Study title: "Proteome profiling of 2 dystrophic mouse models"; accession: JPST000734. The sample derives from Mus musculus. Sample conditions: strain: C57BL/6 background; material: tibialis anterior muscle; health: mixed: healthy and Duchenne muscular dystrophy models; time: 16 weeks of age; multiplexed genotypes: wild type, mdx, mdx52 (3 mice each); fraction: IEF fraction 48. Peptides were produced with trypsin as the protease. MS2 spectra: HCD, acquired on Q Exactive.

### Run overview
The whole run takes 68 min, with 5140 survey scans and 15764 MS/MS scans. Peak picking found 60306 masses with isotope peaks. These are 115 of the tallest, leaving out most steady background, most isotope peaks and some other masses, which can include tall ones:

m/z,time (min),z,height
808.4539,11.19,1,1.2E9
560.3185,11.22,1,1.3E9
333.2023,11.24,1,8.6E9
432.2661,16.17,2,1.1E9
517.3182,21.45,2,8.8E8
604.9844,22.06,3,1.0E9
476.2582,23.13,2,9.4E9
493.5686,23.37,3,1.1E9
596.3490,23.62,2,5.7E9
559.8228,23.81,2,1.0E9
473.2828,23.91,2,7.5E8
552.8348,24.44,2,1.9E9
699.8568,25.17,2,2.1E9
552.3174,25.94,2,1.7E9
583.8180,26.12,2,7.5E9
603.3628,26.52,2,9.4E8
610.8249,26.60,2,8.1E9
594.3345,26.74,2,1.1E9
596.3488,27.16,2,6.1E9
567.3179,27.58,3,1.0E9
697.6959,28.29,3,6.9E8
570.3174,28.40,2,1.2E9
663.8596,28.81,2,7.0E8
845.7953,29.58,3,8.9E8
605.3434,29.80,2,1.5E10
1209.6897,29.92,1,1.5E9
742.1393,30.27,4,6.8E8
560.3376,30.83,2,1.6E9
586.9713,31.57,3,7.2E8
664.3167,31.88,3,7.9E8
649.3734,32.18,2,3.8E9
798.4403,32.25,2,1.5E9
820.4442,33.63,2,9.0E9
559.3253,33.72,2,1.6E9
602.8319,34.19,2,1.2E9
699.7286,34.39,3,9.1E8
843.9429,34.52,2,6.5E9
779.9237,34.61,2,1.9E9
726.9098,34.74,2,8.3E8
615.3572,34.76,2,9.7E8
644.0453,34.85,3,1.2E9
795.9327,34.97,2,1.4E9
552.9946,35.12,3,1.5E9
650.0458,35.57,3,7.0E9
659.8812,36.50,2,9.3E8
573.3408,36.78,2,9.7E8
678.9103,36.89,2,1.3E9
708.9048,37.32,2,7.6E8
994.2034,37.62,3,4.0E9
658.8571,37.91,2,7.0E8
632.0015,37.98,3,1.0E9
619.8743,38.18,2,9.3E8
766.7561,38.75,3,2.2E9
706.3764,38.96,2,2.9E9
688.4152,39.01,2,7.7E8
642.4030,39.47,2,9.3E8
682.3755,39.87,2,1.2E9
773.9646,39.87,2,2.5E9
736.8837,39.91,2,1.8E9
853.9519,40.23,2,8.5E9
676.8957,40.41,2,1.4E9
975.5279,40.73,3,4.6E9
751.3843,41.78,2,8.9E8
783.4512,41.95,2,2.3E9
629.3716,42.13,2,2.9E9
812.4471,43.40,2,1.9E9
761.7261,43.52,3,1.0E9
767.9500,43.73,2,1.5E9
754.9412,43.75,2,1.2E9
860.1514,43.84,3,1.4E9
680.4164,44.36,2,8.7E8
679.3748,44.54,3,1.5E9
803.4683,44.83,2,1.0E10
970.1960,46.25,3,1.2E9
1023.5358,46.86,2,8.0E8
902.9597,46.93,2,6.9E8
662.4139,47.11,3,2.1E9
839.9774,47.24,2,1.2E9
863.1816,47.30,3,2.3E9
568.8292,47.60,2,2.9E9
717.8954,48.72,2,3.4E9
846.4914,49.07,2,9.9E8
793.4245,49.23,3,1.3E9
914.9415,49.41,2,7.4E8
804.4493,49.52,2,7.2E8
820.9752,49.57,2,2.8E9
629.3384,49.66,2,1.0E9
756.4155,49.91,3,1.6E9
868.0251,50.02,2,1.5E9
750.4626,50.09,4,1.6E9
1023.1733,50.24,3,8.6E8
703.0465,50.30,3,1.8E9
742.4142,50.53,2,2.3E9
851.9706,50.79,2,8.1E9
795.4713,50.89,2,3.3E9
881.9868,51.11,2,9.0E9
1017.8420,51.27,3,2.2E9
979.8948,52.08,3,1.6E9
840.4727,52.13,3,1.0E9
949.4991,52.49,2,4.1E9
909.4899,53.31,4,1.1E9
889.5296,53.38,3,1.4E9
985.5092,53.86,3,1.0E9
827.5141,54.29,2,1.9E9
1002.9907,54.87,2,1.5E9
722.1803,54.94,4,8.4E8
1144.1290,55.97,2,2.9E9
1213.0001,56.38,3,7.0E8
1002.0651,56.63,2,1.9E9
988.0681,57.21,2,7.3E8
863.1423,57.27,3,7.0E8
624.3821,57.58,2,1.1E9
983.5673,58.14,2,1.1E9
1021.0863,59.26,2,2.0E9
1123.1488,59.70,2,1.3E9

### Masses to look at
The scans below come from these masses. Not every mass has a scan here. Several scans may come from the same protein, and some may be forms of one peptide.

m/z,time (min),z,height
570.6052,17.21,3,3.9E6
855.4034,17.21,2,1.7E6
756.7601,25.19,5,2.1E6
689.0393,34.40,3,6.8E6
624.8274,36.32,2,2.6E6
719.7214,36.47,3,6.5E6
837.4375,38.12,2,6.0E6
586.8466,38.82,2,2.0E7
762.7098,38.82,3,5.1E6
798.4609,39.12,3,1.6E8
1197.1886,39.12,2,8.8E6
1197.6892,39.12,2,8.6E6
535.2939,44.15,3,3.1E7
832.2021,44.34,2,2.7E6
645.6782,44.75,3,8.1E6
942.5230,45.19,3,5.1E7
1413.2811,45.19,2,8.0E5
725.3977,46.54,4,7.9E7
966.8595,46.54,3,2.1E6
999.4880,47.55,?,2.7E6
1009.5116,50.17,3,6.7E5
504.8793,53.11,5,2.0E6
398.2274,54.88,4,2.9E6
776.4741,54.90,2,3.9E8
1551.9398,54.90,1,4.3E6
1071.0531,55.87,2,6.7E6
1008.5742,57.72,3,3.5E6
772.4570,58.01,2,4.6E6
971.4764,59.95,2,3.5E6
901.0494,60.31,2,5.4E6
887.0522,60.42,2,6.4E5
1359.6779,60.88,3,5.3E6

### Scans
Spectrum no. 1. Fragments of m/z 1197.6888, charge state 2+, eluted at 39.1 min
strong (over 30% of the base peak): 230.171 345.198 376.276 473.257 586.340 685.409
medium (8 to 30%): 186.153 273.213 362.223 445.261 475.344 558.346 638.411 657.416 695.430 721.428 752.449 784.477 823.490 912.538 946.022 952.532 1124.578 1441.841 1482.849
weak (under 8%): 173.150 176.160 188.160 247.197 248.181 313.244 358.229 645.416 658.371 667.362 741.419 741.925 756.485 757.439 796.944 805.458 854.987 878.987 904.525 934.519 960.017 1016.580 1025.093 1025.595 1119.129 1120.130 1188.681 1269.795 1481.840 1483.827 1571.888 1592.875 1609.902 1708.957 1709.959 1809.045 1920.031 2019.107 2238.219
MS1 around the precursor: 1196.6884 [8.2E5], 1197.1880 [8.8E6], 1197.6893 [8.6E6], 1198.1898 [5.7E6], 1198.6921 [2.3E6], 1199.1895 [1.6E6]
Candidate: [TMT6plex]-DQIVVQK[TMT6plex]GDEAGGYVK[TMT6plex] with an M+1 precursor
ID confidence: near certain
Assignments:
230.171,intact tag
473.257,b2
376.276,y1
345.198,b1
586.340,b3
685.409,b4
558.346,a3
952.532,y7
475.344,y2
784.477,b5
445.261,a2
1124.578,y9
1441.841,b9
657.416,a4
752.449,y5
912.538,b6
721.428,b9(2+)
823.490,y6
638.411,y3
695.430,y4
1482.849,y10 13C
1269.795,b7
1188.681,p-17(2+)
1481.840,y10
854.987,y12(2+)
1016.580,y15-17(2+)
960.017,b14(2+)
1709.959,y12 13C
741.925,y10(2+) 13C
1025.595,y15(2+) 13C
1592.875,y11-17
904.525,y13(2+)
756.485,a5
934.519,y7-18
796.944,y11-17(2+)
1025.093,y15(2+)
741.419,y10(2+)
1708.957,y12
658.371,internal-QK[TMT6plex]GD
805.458,y11(2+)
1609.902,y11

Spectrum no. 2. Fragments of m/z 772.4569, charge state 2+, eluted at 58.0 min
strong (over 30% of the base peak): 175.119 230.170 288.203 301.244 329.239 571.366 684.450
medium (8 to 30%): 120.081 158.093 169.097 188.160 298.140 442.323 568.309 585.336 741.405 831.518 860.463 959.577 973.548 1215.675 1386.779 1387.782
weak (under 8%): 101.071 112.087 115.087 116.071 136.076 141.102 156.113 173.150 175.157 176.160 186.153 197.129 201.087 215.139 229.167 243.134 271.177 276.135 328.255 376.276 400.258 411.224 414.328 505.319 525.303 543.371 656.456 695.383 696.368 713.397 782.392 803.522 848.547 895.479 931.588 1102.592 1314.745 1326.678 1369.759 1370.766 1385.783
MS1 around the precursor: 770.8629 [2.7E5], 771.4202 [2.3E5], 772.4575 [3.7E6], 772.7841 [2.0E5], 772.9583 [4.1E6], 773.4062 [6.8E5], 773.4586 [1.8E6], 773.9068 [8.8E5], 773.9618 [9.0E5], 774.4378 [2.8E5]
Candidate: [TMT6plex]-VLELFQPAELR
ID confidence: near certain
Assignments:
230.170,intact tag
329.239,b1
571.366,b3
288.203,y2
301.244,a1
684.450,b4
175.119,y1
442.323,b2
831.518,b5
959.577,b6
120.081,immonium F
298.140,internal-PAE
1215.675,y10
973.548,y8
585.336,y5
158.093,y1-17
568.309,y5-17
169.097,internal-PA
860.463,y7
271.177,y2-17
243.134,internal-LE
1102.592,y9
141.102,internal-PA-28
543.371,a3
411.224,internal-PAEL
656.456,a4
112.087,immonium R-17
276.135,internal-FQ
713.397,y6
201.087,internal-AE
803.522,a5
414.328,a2
215.139,internal-LE-28
931.588,a6
696.368,y6-17
101.071,immonium Q
695.383,y6-18

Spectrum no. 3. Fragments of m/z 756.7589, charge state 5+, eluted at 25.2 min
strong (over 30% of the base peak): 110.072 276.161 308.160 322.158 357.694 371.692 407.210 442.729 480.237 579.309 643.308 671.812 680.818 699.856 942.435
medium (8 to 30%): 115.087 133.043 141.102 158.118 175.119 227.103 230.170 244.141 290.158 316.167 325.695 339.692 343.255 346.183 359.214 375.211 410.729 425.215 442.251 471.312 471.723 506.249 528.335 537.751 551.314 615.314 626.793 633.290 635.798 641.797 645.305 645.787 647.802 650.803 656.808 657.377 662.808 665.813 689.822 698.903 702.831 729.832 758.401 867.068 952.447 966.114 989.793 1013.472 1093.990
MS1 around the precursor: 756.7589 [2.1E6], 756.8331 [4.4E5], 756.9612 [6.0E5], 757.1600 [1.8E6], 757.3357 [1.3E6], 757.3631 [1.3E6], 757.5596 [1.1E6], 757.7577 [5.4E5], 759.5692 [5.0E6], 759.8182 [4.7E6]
Candidate: [TMT6plex]-EM[Oxidation]HVAAAPEANARPSEIAAC[Carbamidomethyl]PASEDAAGEREGNR
ID confidence: very likely
Assignments:
322.158,b3(2+)
480.237,y9(2+)
643.308,b3
407.210,b5(2+)
371.692,b4(2+)
442.729,b6(2+)
110.072,immonium H
942.435,y27(3+)
579.309,b3-64
729.832,y14(2+)
506.249,b2
230.170,intact tag
1013.472,y30(3+)
867.068,y25(3+)
442.251,b2-64
359.214,b1
175.119,y1
316.167,y5(2+)
615.314,a3
346.183,y3
537.751,y10(2+)
989.793,y29(3+)
133.043,immonium C(cam)
227.103,internal-PE
471.723,y9-17(2+)
1093.990,y21(2+)
645.787,y12(2+)
966.114,y28(3+)

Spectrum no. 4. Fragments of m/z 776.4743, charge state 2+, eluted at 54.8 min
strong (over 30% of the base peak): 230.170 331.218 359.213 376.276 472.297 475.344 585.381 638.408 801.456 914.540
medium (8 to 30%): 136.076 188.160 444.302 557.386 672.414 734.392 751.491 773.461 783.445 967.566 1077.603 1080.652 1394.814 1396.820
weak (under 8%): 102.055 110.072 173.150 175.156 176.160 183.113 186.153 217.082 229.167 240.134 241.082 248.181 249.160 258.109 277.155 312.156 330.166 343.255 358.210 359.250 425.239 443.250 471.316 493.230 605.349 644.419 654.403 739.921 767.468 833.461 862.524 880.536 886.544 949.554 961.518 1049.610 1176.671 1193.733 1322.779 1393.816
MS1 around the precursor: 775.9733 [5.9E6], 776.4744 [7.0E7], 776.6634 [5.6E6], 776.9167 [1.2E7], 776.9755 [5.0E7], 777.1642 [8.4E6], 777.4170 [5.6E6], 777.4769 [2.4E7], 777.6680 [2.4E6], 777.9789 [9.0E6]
Candidate: [TMT6plex]-ELLSELYVK[TMT6plex]
ID confidence: near certain
Assignments:
230.170,intact tag
359.213,b1
376.276,y1
472.297,b2
801.456,b5
475.344,y2
914.540,b6
585.381,b3
331.218,a1
638.408,y3
967.566,y6
672.414,b4
444.302,a2
751.491,y4
1077.603,b7
136.076,immonium Y
783.445,b5-18
1080.652,y7
773.461,a5
557.386,a3
880.536,y5
1193.733,y8
330.166,internal-LSE
886.544,a6
1176.671,b8
654.403,b4-18
1049.610,a7
443.250,internal-LLSE
644.419,a4
102.055,immonium E
359.250,y1-17
767.468,p-18(2+)
277.155,internal-LY
493.230,internal-SELY
312.156,internal-LSE-18
862.524,y5-18
217.082,internal-SE
249.160,internal-LY-28
949.554,y6-18

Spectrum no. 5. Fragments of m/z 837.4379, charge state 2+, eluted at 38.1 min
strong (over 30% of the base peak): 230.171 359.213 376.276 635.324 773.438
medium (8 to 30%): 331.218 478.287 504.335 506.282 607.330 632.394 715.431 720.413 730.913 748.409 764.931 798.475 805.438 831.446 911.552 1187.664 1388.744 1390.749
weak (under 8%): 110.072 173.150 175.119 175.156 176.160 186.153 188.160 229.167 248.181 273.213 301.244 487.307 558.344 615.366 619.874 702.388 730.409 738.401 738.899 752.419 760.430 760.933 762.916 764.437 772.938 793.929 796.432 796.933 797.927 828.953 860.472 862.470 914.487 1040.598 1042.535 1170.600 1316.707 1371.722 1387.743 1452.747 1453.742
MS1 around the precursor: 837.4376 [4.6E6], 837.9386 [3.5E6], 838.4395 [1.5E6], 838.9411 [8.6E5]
Candidate: [TMT6plex]-EFELM[Oxidation]M[Oxidation]QQK[TMT6plex]
ID confidence: near certain
Assignments:
230.171,intact tag
635.324,b3
359.213,b1
376.276,y1
748.409,b4
331.218,a1
715.431,y4-64
506.282,b2
607.330,a3
831.446,b5-64
805.438,p-64(2+)
478.287,a2
504.335,y2
632.394,y3
720.413,a4
615.366,y3-17
487.307,y2-17
862.470,y5-64

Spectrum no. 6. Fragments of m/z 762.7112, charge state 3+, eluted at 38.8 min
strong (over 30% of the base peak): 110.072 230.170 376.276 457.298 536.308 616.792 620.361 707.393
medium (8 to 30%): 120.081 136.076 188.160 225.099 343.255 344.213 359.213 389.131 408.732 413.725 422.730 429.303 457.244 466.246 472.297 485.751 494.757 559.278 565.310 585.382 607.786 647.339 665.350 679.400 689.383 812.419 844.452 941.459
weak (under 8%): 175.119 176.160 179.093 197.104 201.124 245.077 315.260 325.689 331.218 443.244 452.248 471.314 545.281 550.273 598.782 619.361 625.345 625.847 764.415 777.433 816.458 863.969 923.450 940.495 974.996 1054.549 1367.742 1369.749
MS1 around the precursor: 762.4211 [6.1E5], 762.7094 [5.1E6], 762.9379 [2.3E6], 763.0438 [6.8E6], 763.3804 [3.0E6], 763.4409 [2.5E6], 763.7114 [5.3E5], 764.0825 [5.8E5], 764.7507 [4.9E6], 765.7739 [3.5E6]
Candidate: [TMT6plex]-NIYSHSGEDIEFEC[Carbamidomethyl]K[TMT6plex]
ID confidence: near certain
Assignments:
230.170,intact tag
110.072,immonium H
616.792,b9(2+)
707.393,b4
376.276,y1
620.361,b3
536.308,y2
457.298,b2
812.419,y4
607.786,b9-18(2+)
344.213,b1
665.350,y3
466.246,b6(2+)
689.383,b4-18
422.730,b5(2+)
941.459,y5
429.303,a2
559.278,b8(2+)
485.751,b7-18(2+)
225.099,internal-SH
120.081,immonium F
413.725,b5-18(2+)
457.244,b6-18(2+)
389.131,internal-SGED
494.757,b7(2+)
136.076,immonium Y
647.339,y3-18
844.452,b5
679.400,a4
923.450,y5-18
550.273,b8-18(2+)
816.458,a5
245.077,internal-ED
1054.549,y6
197.104,internal-SH-28

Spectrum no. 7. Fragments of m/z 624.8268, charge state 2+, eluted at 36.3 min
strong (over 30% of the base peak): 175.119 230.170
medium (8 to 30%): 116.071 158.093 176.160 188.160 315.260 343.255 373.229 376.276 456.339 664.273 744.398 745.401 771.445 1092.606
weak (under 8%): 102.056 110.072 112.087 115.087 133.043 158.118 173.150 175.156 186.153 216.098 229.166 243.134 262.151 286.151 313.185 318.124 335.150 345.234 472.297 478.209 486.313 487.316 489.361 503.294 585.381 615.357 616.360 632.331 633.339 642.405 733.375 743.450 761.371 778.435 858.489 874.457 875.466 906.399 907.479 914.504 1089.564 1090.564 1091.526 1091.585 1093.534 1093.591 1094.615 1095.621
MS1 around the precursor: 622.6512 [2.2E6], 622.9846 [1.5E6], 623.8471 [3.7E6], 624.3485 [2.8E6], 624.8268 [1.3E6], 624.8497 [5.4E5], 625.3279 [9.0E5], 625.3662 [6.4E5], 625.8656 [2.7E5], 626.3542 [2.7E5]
Candidate: [TMT6plex]-LLEGEE[Methyl]C[Carbamidomethyl]R
ID confidence: very likely
Assignments:
230.170,intact tag
175.119,y1
343.255,b1
315.260,a1
771.445,b5
158.093,y1-17
456.339,b2
664.273,y5
906.399,y7
112.087,immonium R-17
585.381,b3
335.150,y2
318.124,y2-17
478.209,y3
133.043,immonium C(cam)
642.405,b4
914.504,b6
102.056,immonium E
743.450,a5

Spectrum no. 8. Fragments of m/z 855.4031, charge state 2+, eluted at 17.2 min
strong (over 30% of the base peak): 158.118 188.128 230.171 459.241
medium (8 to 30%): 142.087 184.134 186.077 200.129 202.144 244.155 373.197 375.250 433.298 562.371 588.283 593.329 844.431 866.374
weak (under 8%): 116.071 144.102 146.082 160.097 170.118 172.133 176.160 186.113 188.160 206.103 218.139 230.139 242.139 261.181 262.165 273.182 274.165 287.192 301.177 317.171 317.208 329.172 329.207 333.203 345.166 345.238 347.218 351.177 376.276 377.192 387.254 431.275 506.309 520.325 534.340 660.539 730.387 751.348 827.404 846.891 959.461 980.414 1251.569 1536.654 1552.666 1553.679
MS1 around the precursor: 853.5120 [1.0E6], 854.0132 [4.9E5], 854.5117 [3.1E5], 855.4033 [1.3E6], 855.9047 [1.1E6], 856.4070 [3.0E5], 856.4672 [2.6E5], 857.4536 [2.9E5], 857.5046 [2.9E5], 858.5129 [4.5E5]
Candidate: [TMT6plex]-GGDEYDNHC[Carbamidomethyl]GK[TMT6plex]
ID confidence: near certain
Assignments:
459.241,b3
230.171,intact tag
866.374,b6
593.329,y3
433.298,y2
844.431,y5
588.283,b4
980.414,b7
730.387,y4
376.276,y1
846.891,p-17(2+)
287.192,b1
827.404,y5-17
751.348,b5
1251.569,y8
959.461,y6

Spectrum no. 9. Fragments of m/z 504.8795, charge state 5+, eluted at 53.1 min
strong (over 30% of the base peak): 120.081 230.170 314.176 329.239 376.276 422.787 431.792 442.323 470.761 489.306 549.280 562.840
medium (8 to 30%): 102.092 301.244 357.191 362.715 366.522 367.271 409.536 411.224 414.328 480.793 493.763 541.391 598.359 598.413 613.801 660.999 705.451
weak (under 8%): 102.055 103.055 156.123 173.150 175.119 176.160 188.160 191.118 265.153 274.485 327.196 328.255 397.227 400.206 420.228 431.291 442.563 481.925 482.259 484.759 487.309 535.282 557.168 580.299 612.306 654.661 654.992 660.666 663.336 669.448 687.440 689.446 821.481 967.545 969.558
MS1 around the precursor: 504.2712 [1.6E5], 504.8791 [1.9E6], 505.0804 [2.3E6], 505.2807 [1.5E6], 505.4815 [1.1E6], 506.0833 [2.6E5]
Candidate: [TMT6plex]-VLVGANFEEVAFDEK[TMT6plex]K[TMT6plex] plus a calcium ion in place of two protons (+37.947 Da), site not determined
ID confidence: very likely
Assignments:
442.323,b2
329.239,b1
230.170,intact tag
431.792,y3(2+)
120.081,immonium F
489.306,y4(2+)
562.840,y5(2+)
422.787,y3-18(2+)
376.276,y1
598.413,b4
301.244,a1
367.271,y2(2+)
598.359,y6(2+)
541.391,b3
414.328,a2
480.793,y4-17(2+)
487.309,internal-EK[TMT6plex]
102.055,immonium E
669.448,b5
660.666,y13(3+)

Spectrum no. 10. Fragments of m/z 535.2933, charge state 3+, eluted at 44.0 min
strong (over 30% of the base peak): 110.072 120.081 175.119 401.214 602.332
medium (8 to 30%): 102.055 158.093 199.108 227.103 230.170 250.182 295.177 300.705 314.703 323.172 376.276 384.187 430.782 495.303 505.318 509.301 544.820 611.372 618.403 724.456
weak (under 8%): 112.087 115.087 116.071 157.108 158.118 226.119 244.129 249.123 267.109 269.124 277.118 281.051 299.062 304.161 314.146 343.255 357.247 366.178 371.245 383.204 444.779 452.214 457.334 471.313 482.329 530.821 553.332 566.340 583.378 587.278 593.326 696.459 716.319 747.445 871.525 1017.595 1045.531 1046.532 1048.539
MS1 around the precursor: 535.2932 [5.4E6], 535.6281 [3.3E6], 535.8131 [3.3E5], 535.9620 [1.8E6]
Candidate: [TMT6plex]-LRELFEADPER
ID confidence: near certain
Assignments:
401.214,y3
175.119,y1
602.332,b8(2+)
120.081,immonium F
509.301,b6(2+)
611.372,b3-17
724.456,b4-17
230.170,intact tag
227.103,internal-PE
158.093,y1-17
250.182,b2(2+)
199.108,internal-PE-28
314.703,b3(2+)
384.187,y3-17
102.055,immonium E
544.820,b7(2+)
444.779,b5(2+)
112.087,immonium R-17
482.329,b2-17
871.525,b5-17
383.204,y3-18
1017.595,b6
343.255,b1
277.118,internal-FE
371.245,b4(2+)
249.123,internal-FE-28
716.319,y6
593.326,b8-18(2+)
157.108,y1-18
587.278,y5
304.161,y2

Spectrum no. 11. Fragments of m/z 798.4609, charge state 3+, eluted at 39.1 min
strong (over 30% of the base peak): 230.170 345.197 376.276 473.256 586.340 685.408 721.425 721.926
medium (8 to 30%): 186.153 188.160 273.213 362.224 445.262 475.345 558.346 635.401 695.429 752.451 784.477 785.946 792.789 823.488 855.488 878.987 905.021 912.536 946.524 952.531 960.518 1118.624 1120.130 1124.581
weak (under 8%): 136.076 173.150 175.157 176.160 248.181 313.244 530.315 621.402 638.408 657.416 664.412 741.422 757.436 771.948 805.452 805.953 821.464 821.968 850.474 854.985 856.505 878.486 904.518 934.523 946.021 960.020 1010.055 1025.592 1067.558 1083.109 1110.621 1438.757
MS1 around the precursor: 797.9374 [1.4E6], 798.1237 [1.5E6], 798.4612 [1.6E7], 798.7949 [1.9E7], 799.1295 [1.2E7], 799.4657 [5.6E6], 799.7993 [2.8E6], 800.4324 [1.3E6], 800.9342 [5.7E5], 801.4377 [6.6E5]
Candidate: [TMT6plex]-DQIVVQK[TMT6plex]GDEAGGYVK[TMT6plex]
ID confidence: near certain
Assignments:
230.170,intact tag
376.276,y1
345.197,b1
473.256,b2
586.340,b3
685.408,b4
721.926,b9(2+) 13C
721.425,b9(2+)
558.346,a3
952.531,y7
784.477,b5
475.345,y2
752.451,y5
823.488,y6
445.262,a2
905.021,y13(2+) 13C
855.488,y12(2+) 13C
912.536,b6
1124.581,y9
785.946,b10(2+)
695.429,y4
960.518,b14(2+) 13C
635.401,b7(2+)
792.789,p-17(3+)
878.987,b13(2+) 13C
904.518,y13(2+)
854.985,y12(2+)
741.422,y10(2+)
934.523,y7-18
878.486,b13(2+)
638.408,y3
805.953,y11(2+) 13C
960.020,b14(2+)
657.416,a4
821.968,b11(2+) 13C
821.464,b11(2+)
136.076,immonium Y
1067.558,y8
805.452,y11(2+)
530.315,internal-K[TMT6plex]GD

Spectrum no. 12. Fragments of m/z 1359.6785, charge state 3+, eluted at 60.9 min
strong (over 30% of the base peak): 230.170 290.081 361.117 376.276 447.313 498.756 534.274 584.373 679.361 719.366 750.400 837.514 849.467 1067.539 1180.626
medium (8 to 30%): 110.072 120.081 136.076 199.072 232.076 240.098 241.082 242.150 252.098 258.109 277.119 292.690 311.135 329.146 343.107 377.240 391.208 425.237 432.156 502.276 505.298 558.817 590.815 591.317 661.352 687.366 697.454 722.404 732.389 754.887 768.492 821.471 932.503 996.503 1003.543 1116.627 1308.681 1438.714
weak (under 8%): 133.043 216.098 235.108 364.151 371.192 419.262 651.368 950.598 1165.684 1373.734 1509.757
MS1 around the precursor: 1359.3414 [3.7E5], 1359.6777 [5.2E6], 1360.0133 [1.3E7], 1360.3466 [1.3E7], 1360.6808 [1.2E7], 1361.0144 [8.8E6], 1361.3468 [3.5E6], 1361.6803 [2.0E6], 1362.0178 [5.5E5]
Candidate: [TMT6plex]-FQSSAVM[Oxidation]ALQEAC[Carbamidomethyl]ESYLVGLFEDTNLC[Carbamidomethyl]AIHAK[TMT6plex]
ID confidence: very likely
Assignments:
447.313,y2
584.373,y3
849.467,b6
376.276,y1
750.400,b5
361.117,internal-EAC[Carbamidomethyl]
230.170,intact tag
1180.626,b9
290.081,internal-C[Carbamidomethyl]E
1067.539,b8
679.361,b4
996.503,b7
258.109,internal-QE
329.146,internal-QEA
932.503,b7-64
120.081,immonium F
505.298,b2
110.072,immonium H
377.240,b1
136.076,immonium Y
1003.543,b8-64
232.076,internal-AC[Carbamidomethyl]
697.454,y4
343.107,internal-EAC[Carbamidomethyl]-18
242.150,internal-LQ
292.690,y3(2+)
768.492,y5
311.135,internal-QEA-18
1308.681,b10
1116.627,b9-64
732.389,b5-18
821.471,a6
661.352,b4-18
277.119,internal-FE
240.098,internal-QE-18
722.404,a5
216.098,internal-QS
133.043,immonium C(cam)
371.192,internal-LQE
651.368,a4
1373.734,b11-64

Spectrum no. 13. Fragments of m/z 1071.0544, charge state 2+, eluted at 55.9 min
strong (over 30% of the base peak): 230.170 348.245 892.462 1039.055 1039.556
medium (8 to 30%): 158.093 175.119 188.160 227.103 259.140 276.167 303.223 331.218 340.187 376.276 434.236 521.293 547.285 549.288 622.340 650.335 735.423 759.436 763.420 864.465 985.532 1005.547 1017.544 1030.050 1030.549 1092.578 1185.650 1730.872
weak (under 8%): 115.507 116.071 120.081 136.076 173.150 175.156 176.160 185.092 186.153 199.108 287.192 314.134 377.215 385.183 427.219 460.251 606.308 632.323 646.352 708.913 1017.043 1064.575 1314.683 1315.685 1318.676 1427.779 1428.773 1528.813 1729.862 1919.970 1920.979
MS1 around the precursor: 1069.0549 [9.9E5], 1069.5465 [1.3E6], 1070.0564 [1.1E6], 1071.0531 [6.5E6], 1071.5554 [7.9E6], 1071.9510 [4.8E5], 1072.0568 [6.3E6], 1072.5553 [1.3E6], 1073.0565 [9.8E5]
Candidate: [TMT6plex]-TW[Dioxidation]TLELSPELVSM[Oxidation]TTR
ID confidence: very likely
Assignments:
1039.556,p-64(2+) 13C
230.170,intact tag
892.462,b5
1039.055,p-64(2+)
175.119,y1
650.335,b3
549.288,b2
1092.578,b7
1005.547,b6
763.420,b4
985.532,y9-64
622.340,a3
276.167,y2
331.218,b1
1185.650,y11-64
735.423,a4
340.187,internal-PEL
759.436,y7-64
158.093,y1-17
303.223,a1
259.140,y2-17
547.285,y5-64
864.465,a5
521.293,a2
1315.685,y12-64 13C
1314.683,y12-64
377.215,y3
1428.773,y13-64 13C
1318.676,b9
632.323,b3-18
1427.779,y13-64
460.251,y4-64
427.219,internal-ELSP
646.352,y6-64
314.134,internal-SPE

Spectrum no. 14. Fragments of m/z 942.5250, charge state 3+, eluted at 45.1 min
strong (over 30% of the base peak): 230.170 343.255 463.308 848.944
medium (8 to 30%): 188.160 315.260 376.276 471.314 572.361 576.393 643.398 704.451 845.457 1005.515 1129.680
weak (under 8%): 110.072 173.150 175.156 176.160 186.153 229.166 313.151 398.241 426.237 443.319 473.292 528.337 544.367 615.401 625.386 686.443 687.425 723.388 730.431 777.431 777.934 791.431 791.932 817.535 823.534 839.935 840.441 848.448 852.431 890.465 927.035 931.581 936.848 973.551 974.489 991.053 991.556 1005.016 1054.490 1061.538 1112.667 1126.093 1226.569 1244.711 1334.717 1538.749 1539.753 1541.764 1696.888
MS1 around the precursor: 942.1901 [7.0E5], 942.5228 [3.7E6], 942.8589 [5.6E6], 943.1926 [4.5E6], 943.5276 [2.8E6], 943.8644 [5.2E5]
Candidate: [TMT6plex]-LQTASDESYK[TMT6plex]DPTNIQLSK[TMT6plex]
ID confidence: near certain
Assignments:
230.170,intact tag
848.944,b11(2+)
343.255,b1
463.308,y2
1129.680,y8
845.457,b6
376.276,y1
471.314,b2
576.393,y3
315.260,a1
704.451,y4
572.361,b3
1005.515,b14(2+) 13C
643.398,b4
791.932,b10(2+) 13C
817.535,y5
991.556,y13(2+) 13C
1005.016,b14(2+)
687.425,y4-17
840.441,b11-18(2+) 13C
931.581,y6
443.319,a2
723.388,internal-SYK[TMT6plex]D
544.367,a3
791.431,b10(2+)
473.292,internal-K[TMT6plex]D
313.151,internal-PTN
991.053,y13(2+)
730.431,b5
1244.711,y9
1061.538,b8
686.443,y4-18
625.386,b4-18
936.848,p-17(3+)
839.935,b11-18(2+)
426.237,internal-PTNI
1696.888,b11
615.401,a4

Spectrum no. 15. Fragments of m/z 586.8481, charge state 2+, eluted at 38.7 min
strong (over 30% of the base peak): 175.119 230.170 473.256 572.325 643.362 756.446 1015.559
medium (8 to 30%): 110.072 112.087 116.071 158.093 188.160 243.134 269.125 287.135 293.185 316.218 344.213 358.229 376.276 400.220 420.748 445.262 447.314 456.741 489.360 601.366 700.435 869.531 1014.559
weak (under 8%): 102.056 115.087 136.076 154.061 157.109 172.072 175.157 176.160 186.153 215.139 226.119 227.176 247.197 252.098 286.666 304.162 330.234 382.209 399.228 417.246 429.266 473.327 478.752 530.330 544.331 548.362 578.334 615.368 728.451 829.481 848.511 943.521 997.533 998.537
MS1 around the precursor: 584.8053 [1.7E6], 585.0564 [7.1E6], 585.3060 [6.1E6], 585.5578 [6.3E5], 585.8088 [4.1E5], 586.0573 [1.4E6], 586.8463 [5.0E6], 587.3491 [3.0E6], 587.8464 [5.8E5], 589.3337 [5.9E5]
Candidate: [TMT6plex]-NEVALLER
ID confidence: near certain
Assignments:
175.119,y1
643.362,b4
230.170,intact tag
473.256,b2
756.446,b5
572.325,b3
344.213,b1
158.093,y1-17
445.262,a2
700.435,y6
869.531,b6
287.135,y2-17
112.087,immonium R-17
601.366,y5
243.134,internal-LE
400.220,y3-17
316.218,a1
102.056,immonium E
544.331,a3
829.481,y7
578.334,p-17(2+)
215.139,internal-LE-28
728.451,a5
304.162,y2
157.109,y1-18
615.368,a4
417.246,y3
530.330,y4
227.176,internal-LL

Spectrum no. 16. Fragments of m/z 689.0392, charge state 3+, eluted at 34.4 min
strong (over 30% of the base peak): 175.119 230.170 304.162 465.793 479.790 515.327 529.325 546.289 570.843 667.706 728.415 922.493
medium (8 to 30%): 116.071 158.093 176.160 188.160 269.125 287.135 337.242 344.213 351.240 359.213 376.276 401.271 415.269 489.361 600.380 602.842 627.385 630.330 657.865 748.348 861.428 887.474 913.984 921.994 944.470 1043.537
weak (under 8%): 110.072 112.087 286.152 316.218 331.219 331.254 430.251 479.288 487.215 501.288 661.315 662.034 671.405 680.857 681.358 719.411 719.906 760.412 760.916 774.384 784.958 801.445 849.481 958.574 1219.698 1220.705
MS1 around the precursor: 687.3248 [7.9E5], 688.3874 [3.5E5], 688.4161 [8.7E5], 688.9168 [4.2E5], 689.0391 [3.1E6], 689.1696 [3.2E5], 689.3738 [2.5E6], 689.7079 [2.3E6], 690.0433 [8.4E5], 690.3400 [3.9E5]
Candidate: [TMT6plex]-NK[TMT6plex]QEVM[Oxidation]ISDLEER
ID confidence: near certain
Assignments:
479.790,b4(2+)
304.162,y2
230.170,intact tag
175.119,y1
667.706,p-64(3+)
546.289,y4
529.325,b5(2+)
944.470,y8-64
415.269,b3(2+)
158.093,y1-17
344.213,b1
748.348,y6
351.240,b2(2+)
602.842,b6(2+)
287.135,y2-17
1043.537,y9-64
861.428,y7
958.574,b4
112.087,immonium R-17
286.152,y2-18
760.916,b9(2+) 13C
760.412,b9(2+)
661.315,y5
316.218,a1

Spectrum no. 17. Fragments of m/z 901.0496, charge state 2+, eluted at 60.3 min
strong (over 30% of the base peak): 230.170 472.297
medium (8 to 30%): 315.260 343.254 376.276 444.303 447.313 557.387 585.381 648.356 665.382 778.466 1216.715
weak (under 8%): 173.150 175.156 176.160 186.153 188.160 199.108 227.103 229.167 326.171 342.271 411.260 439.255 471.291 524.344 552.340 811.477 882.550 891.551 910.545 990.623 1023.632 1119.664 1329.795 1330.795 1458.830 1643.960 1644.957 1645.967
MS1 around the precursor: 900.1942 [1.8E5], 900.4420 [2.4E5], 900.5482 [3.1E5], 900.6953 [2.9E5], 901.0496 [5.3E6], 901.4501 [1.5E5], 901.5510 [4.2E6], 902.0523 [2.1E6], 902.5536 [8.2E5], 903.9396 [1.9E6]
Candidate: [TMT6plex]-IEIPEVLLW[Dioxidation]AK[TMT6plex]
ID confidence: very likely
Assignments:
472.297,b2
230.170,intact tag
585.381,b3
343.254,b1
315.260,a1
1216.715,y8
444.303,a2
376.276,y1
648.356,y3-17
557.387,a3
447.313,y2
665.382,y3
778.466,y4
227.103,internal-PE
326.171,internal-PEV
891.551,y5
811.477,b5
910.545,b6
439.255,internal-IPEV
990.623,y6
1023.632,b7
199.108,internal-PE-28
552.340,internal-PEVLL
882.550,a6
1330.795,y9 13C
1329.795,y9
1458.830,y10
1119.664,y7

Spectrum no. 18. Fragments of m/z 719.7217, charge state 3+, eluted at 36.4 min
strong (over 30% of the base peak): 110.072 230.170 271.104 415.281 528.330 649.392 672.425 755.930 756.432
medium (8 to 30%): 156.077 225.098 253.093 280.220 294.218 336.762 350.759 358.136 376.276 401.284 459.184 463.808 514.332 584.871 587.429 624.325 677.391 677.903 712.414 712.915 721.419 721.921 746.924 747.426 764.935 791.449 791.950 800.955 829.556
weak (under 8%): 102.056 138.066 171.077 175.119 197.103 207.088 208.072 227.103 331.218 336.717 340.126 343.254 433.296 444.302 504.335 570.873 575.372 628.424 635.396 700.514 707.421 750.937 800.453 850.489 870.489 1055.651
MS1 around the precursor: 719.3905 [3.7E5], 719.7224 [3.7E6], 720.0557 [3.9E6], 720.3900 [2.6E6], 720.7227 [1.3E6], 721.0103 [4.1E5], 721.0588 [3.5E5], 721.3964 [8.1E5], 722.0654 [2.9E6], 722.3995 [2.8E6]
Candidate: [TMT6plex]-K[TMT6plex]IEPELEGSSAVTSHD
ID confidence: near certain
Assignments:
110.072,immonium H
230.170,intact tag
271.104,y2
528.330,b5(2+)
415.281,b3(2+)
756.432,b10-18(2+) 13C
649.392,b7(2+)
755.930,b10-18(2+)
225.098,internal-SH
584.871,b6(2+)
677.903,b8(2+)
791.950,b11-18(2+) 13C
829.556,b3
253.093,y2-18
358.136,y3
791.449,b11-18(2+)
721.921,b9(2+) 13C
712.915,b9-18(2+) 13C
712.414,b9-18(2+)
721.419,b9(2+)
294.218,b1(2+)
587.429,b1
764.935,b10(2+)
800.955,b11(2+) 13C
459.184,y4
350.759,b2(2+)
463.808,b4(2+)
227.103,internal-EP
800.453,b11(2+)
197.103,internal-SH-28
207.088,internal-SH-18
700.514,b2
1055.651,b5
102.056,immonium E
340.126,y3-18

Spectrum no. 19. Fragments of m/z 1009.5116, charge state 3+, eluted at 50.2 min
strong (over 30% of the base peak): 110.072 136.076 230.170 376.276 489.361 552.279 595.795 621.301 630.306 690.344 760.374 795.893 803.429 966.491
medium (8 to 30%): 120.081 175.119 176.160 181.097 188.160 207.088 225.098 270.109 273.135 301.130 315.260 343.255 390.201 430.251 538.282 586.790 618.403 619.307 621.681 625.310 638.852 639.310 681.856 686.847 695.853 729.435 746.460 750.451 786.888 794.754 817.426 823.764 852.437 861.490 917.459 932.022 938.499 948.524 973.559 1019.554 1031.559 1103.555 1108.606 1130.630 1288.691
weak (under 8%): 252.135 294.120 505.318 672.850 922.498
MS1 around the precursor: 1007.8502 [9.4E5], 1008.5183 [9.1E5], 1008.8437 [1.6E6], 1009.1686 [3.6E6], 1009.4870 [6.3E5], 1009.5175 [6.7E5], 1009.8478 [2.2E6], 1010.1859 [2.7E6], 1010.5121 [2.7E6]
Candidate: [TMT6plex]-C[Carbamidomethyl]TQALYHSSIEALEVM[Oxidation]SDQELK[TMT6plex]
ID confidence: near certain
Assignments:
376.276,y1
230.170,intact tag
966.491,b6
110.072,immonium H
803.429,b5
630.306,b9-18(2+)
690.344,b4
489.361,y2
136.076,immonium Y
595.795,b8(2+)
552.279,b7(2+)
760.374,b11(2+)
795.893,b12(2+)
586.790,b8-18(2+)
746.460,y4
686.847,b10-18(2+)
619.307,b3
639.310,b9(2+)
1031.559,y7-64
948.524,y6
618.403,y3
861.490,y5
729.435,y4-17
225.098,internal-HS
1130.630,y8-64
301.130,internal-YH
390.201,b1
786.888,b12-18(2+)
695.853,b10(2+)
938.499,a6
207.088,internal-HS-18
852.437,b13(2+)
1103.555,b7
273.135,internal-YH-28

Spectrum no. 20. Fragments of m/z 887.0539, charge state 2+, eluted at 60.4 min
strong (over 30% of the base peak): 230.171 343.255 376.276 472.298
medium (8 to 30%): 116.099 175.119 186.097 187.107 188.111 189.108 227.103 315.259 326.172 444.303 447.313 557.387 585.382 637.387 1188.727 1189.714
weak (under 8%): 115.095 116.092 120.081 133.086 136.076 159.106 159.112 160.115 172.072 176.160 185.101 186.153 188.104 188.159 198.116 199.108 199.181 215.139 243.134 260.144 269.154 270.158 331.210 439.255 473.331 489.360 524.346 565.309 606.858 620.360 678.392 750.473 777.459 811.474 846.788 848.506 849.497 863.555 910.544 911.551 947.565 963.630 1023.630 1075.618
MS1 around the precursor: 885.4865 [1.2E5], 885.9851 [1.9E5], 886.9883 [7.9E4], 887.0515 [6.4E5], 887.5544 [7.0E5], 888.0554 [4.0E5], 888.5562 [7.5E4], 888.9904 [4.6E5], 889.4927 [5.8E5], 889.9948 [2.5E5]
Against scan 17, this peptide measures about 27.99 Da lighter. Shared peaks include that scan's b1, b2, b3, b5, b6, b7, y1 and y2. Moved by the same mass: that scan's y3 to 637.387, y4 to 750.473, y5 to 863.555, y8 to 1188.727.
Candidate: [TMT6plex]-IEIPEVLLW[Trp->Kynurenin]AK[TMT6plex]
ID confidence: very likely
Assignments:
472.298,b2
230.171,intact tag
343.255,b1
376.276,y1
585.382,b3
447.313,y2
315.259,a1
444.303,a2
557.387,a3
227.103,internal-PE
326.172,internal-PEV
1188.727,y8
637.387,y3
620.360,y3-17
1023.630,b7
439.255,internal-IPEV
811.474,b5
863.555,y5
199.108,internal-PE-28
750.473,y4
910.544,b6
215.139,internal-EI-28
243.134,internal-EI

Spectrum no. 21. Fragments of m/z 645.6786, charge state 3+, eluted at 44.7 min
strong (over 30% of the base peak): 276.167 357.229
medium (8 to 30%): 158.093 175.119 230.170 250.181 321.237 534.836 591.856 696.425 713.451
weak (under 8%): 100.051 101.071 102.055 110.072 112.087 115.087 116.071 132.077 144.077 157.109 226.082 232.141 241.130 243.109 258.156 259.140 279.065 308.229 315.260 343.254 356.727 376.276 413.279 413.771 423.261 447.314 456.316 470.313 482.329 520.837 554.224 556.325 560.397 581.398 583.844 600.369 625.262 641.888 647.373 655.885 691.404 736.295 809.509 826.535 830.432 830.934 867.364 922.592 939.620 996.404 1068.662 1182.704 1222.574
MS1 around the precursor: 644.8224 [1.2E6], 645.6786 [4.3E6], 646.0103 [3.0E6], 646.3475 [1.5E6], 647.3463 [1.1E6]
Candidate: [TMT6plex]-IRVDTLENQVM[Oxidation]DTR
ID confidence: toss-up
Not ruled out: [TMT6plex]-IRVDLTENQVM[Oxidation]DTR (toss-up)
The peaks leave doubt about the order of one residue pair.
Assignments (best match):
276.167,y2
357.229,b4(2+)
175.119,y1
696.425,b4-17
230.170,intact tag
713.451,b4
250.181,b2(2+)
158.093,y1-17
259.140,y2-17
482.329,b2-17
112.087,immonium R-17
343.254,b1
830.934,b12(2+) 13C
258.156,y2-18
1222.574,y10
830.432,b12(2+)
102.055,immonium E
243.109,internal-NQ
101.071,immonium Q
581.398,b3-17
157.109,y1-18
315.260,a1

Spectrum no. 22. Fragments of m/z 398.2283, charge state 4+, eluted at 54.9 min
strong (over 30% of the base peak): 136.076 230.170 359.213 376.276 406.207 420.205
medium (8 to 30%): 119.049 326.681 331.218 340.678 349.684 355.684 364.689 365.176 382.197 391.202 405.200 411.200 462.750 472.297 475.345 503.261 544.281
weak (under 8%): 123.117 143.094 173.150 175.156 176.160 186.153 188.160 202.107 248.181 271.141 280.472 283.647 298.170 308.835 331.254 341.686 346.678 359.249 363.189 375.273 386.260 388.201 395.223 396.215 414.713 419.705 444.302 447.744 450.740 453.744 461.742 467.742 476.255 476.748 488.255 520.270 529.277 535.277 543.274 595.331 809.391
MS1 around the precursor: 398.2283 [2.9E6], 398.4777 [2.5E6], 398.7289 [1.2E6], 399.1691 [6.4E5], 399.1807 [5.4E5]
Relative to scan 4, this peptide measures about 37.95 Da heavier. Recurring here: that scan's b1, b2, y1 and y2.
Candidate: [TMT6plex]-ELLSELYVK[TMT6plex], carrying a calcium ion in place of two protons (+37.947 Da) at an undetermined site
ID confidence: very likely
Assignments:
376.276,y1
136.076,immonium Y
230.170,intact tag
359.213,b1
472.297,b2
331.218,a1
475.345,y2
503.261,y6(2+)
444.302,a2
359.249,y1-17
450.740,y5-18(2+)

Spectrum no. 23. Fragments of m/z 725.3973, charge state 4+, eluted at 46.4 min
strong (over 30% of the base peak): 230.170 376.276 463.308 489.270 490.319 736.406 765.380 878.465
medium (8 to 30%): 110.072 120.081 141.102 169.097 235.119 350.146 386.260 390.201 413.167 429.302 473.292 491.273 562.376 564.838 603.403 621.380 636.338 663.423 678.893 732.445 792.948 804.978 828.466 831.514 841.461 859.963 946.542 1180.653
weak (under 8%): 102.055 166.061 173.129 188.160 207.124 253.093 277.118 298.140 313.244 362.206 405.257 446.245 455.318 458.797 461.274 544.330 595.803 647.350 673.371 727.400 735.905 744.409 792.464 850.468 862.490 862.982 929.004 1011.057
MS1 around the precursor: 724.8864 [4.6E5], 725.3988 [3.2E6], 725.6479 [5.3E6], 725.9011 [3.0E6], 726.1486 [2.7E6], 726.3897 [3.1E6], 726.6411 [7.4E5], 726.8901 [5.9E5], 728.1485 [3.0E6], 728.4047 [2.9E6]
Candidate: [TMT6plex]-C[Carbamidomethyl]VFELPAEN[Deamidated]AK[TMT6plex]PHDVEINK[TMT6plex]
ID confidence: near certain
Assignments:
230.170,intact tag
765.380,b4
376.276,y1
490.319,y2
878.465,b5
489.270,b2
636.338,b3
235.119,internal-PH
603.403,y3
390.201,b1
120.081,immonium F
732.445,y4
429.302,internal-AK[TMT6plex]
831.514,y5
859.963,b11(2+)
841.461,internal-PAEN[Deamidated]AK[TMT6plex]
350.146,internal-PHD
169.097,internal-PA
110.072,immonium H
946.542,y6
1180.653,y8
141.102,internal-PA-28
473.292,y2-17
413.167,internal-PAEN[Deamidated]
804.978,y10(2+)
102.055,immonium E
544.330,internal-N[Deamidated]AK[TMT6plex]
461.274,a2
298.140,internal-PAE
207.124,internal-PH-28
362.206,a1
673.371,internal-EN[Deamidated]AK[TMT6plex]
253.093,internal-HD
862.490,y11(2+)
455.318,internal-K[TMT6plex]P
850.468,a5
277.118,internal-FE
1011.057,y14(2+)

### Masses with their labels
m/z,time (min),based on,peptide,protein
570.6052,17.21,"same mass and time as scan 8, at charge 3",[TMT6plex]-GGDEYDNHC[Carbamidomethyl]GK[TMT6plex],M6pr
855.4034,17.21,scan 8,[TMT6plex]-GGDEYDNHC[Carbamidomethyl]GK[TMT6plex],M6pr
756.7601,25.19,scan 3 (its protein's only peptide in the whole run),[TMT6plex]-EM[Oxidation]HVAAAPEANARPSEIAAC[Carbamidomethyl]PASEDAAGEREGNR,Tacc2 (rests on one peptide)
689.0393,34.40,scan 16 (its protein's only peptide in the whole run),[TMT6plex]-NK[TMT6plex]QEVM[Oxidation]ISDLEER,Myh10 (rests on one peptide)
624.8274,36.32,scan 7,[TMT6plex]-LLEGEE[Methyl]C[Carbamidomethyl]R,"Krt5 (or a close relative), a contaminant"
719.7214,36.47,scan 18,[TMT6plex]-K[TMT6plex]IEPELEGSSAVTSHD,Gpi
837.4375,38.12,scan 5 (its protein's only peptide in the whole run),[TMT6plex]-EFELM[Oxidation]M[Oxidation]QQK[TMT6plex],Gbp2 (rests on one peptide)
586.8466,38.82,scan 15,[TMT6plex]-NEVALLER,M6pr
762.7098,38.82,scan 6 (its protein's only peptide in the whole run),[TMT6plex]-NIYSHSGEDIEFEC[Carbamidomethyl]K[TMT6plex],Cfhr4 (rests on one peptide)
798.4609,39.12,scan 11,[TMT6plex]-DQIVVQK[TMT6plex]GDEAGGYVK[TMT6plex],Stac3
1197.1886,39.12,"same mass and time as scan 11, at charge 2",[TMT6plex]-DQIVVQK[TMT6plex]GDEAGGYVK[TMT6plex],Stac3
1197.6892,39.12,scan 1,[TMT6plex]-DQIVVQK[TMT6plex]GDEAGGYVK[TMT6plex] with an M+1 precursor,Stac3
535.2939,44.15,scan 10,[TMT6plex]-LRELFEADPER,Gpi
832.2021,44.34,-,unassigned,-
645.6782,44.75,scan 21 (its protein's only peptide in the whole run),[TMT6plex]-IRVDTLENQVM[Oxidation]DTR (only a guess),"Gstm3, if the peptide is right (rests on one peptide)"
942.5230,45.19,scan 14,[TMT6plex]-LQTASDESYK[TMT6plex]DPTNIQLSK[TMT6plex],a variant or close relative of Sptan1
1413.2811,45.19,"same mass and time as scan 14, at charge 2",[TMT6plex]-LQTASDESYK[TMT6plex]DPTNIQLSK[TMT6plex],a variant or close relative of Sptan1
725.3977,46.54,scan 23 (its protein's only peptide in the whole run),[TMT6plex]-C[Carbamidomethyl]VFELPAEN[Deamidated]AK[TMT6plex]PHDVEINK[TMT6plex],Vapb (rests on one peptide)
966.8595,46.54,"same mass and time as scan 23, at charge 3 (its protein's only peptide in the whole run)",[TMT6plex]-C[Carbamidomethyl]VFELPAEN[Deamidated]AK[TMT6plex]PHDVEINK[TMT6plex],Vapb (rests on one peptide)
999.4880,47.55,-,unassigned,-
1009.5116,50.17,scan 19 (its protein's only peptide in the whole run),[TMT6plex]-C[Carbamidomethyl]TQALYHSSIEALEVM[Oxidation]SDQELK[TMT6plex],Yars2 (rests on one peptide)
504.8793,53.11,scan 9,"[TMT6plex]-VLVGANFEEVAFDEK[TMT6plex]K[TMT6plex] plus a calcium ion in place of two protons (+37.947 Da), site not determined",P4hb
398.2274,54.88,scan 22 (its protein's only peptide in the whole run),[TMT6plex]-ELLSELYVK[TMT6plex] with a calcium ion in place of two protons (+37.947 Da) (unlocalised),Phka1 (rests on one peptide)
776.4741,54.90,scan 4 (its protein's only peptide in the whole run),[TMT6plex]-ELLSELYVK[TMT6plex],Phka1 (rests on one peptide)
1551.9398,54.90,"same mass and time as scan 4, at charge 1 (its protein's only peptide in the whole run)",[TMT6plex]-ELLSELYVK[TMT6plex],Phka1 (rests on one peptide)
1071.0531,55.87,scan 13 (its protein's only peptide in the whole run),[TMT6plex]-TW[Dioxidation]TLELSPELVSM[Oxidation]TTR,Nup205 (rests on one peptide)
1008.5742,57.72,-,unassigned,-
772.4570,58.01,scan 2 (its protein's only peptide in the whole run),[TMT6plex]-VLELFQPAELR,Herc3 (rests on one peptide)
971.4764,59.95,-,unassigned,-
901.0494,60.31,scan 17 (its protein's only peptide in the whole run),[TMT6plex]-IEIPEVLLW[Dioxidation]AK[TMT6plex],Rapgef1 (rests on one peptide)
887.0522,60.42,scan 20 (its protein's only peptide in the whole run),[TMT6plex]-IEIPEVLLW[Trp->Kynurenin]AK[TMT6plex],Rapgef1 (rests on one peptide)
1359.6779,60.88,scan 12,[TMT6plex]-FQSSAVM[Oxidation]ALQEAC[Carbamidomethyl]ESYLVGLFEDTNLC[Carbamidomethyl]AIHAK[TMT6plex],a variant or close relative of H3-3a

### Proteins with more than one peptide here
- Scans 8 and 15: 2 peptides of Cation-dependent mannose-6-phosphate receptor (M6pr, P24668). These scans cover residues 45-52 and 125-135 of its 278 residues.
- Scans 10 and 18: 2 peptides of Glucose-6-phosphate isomerase (Gpi, P06745). These scans cover residues 26-36 and 524-539 of its 558 residues.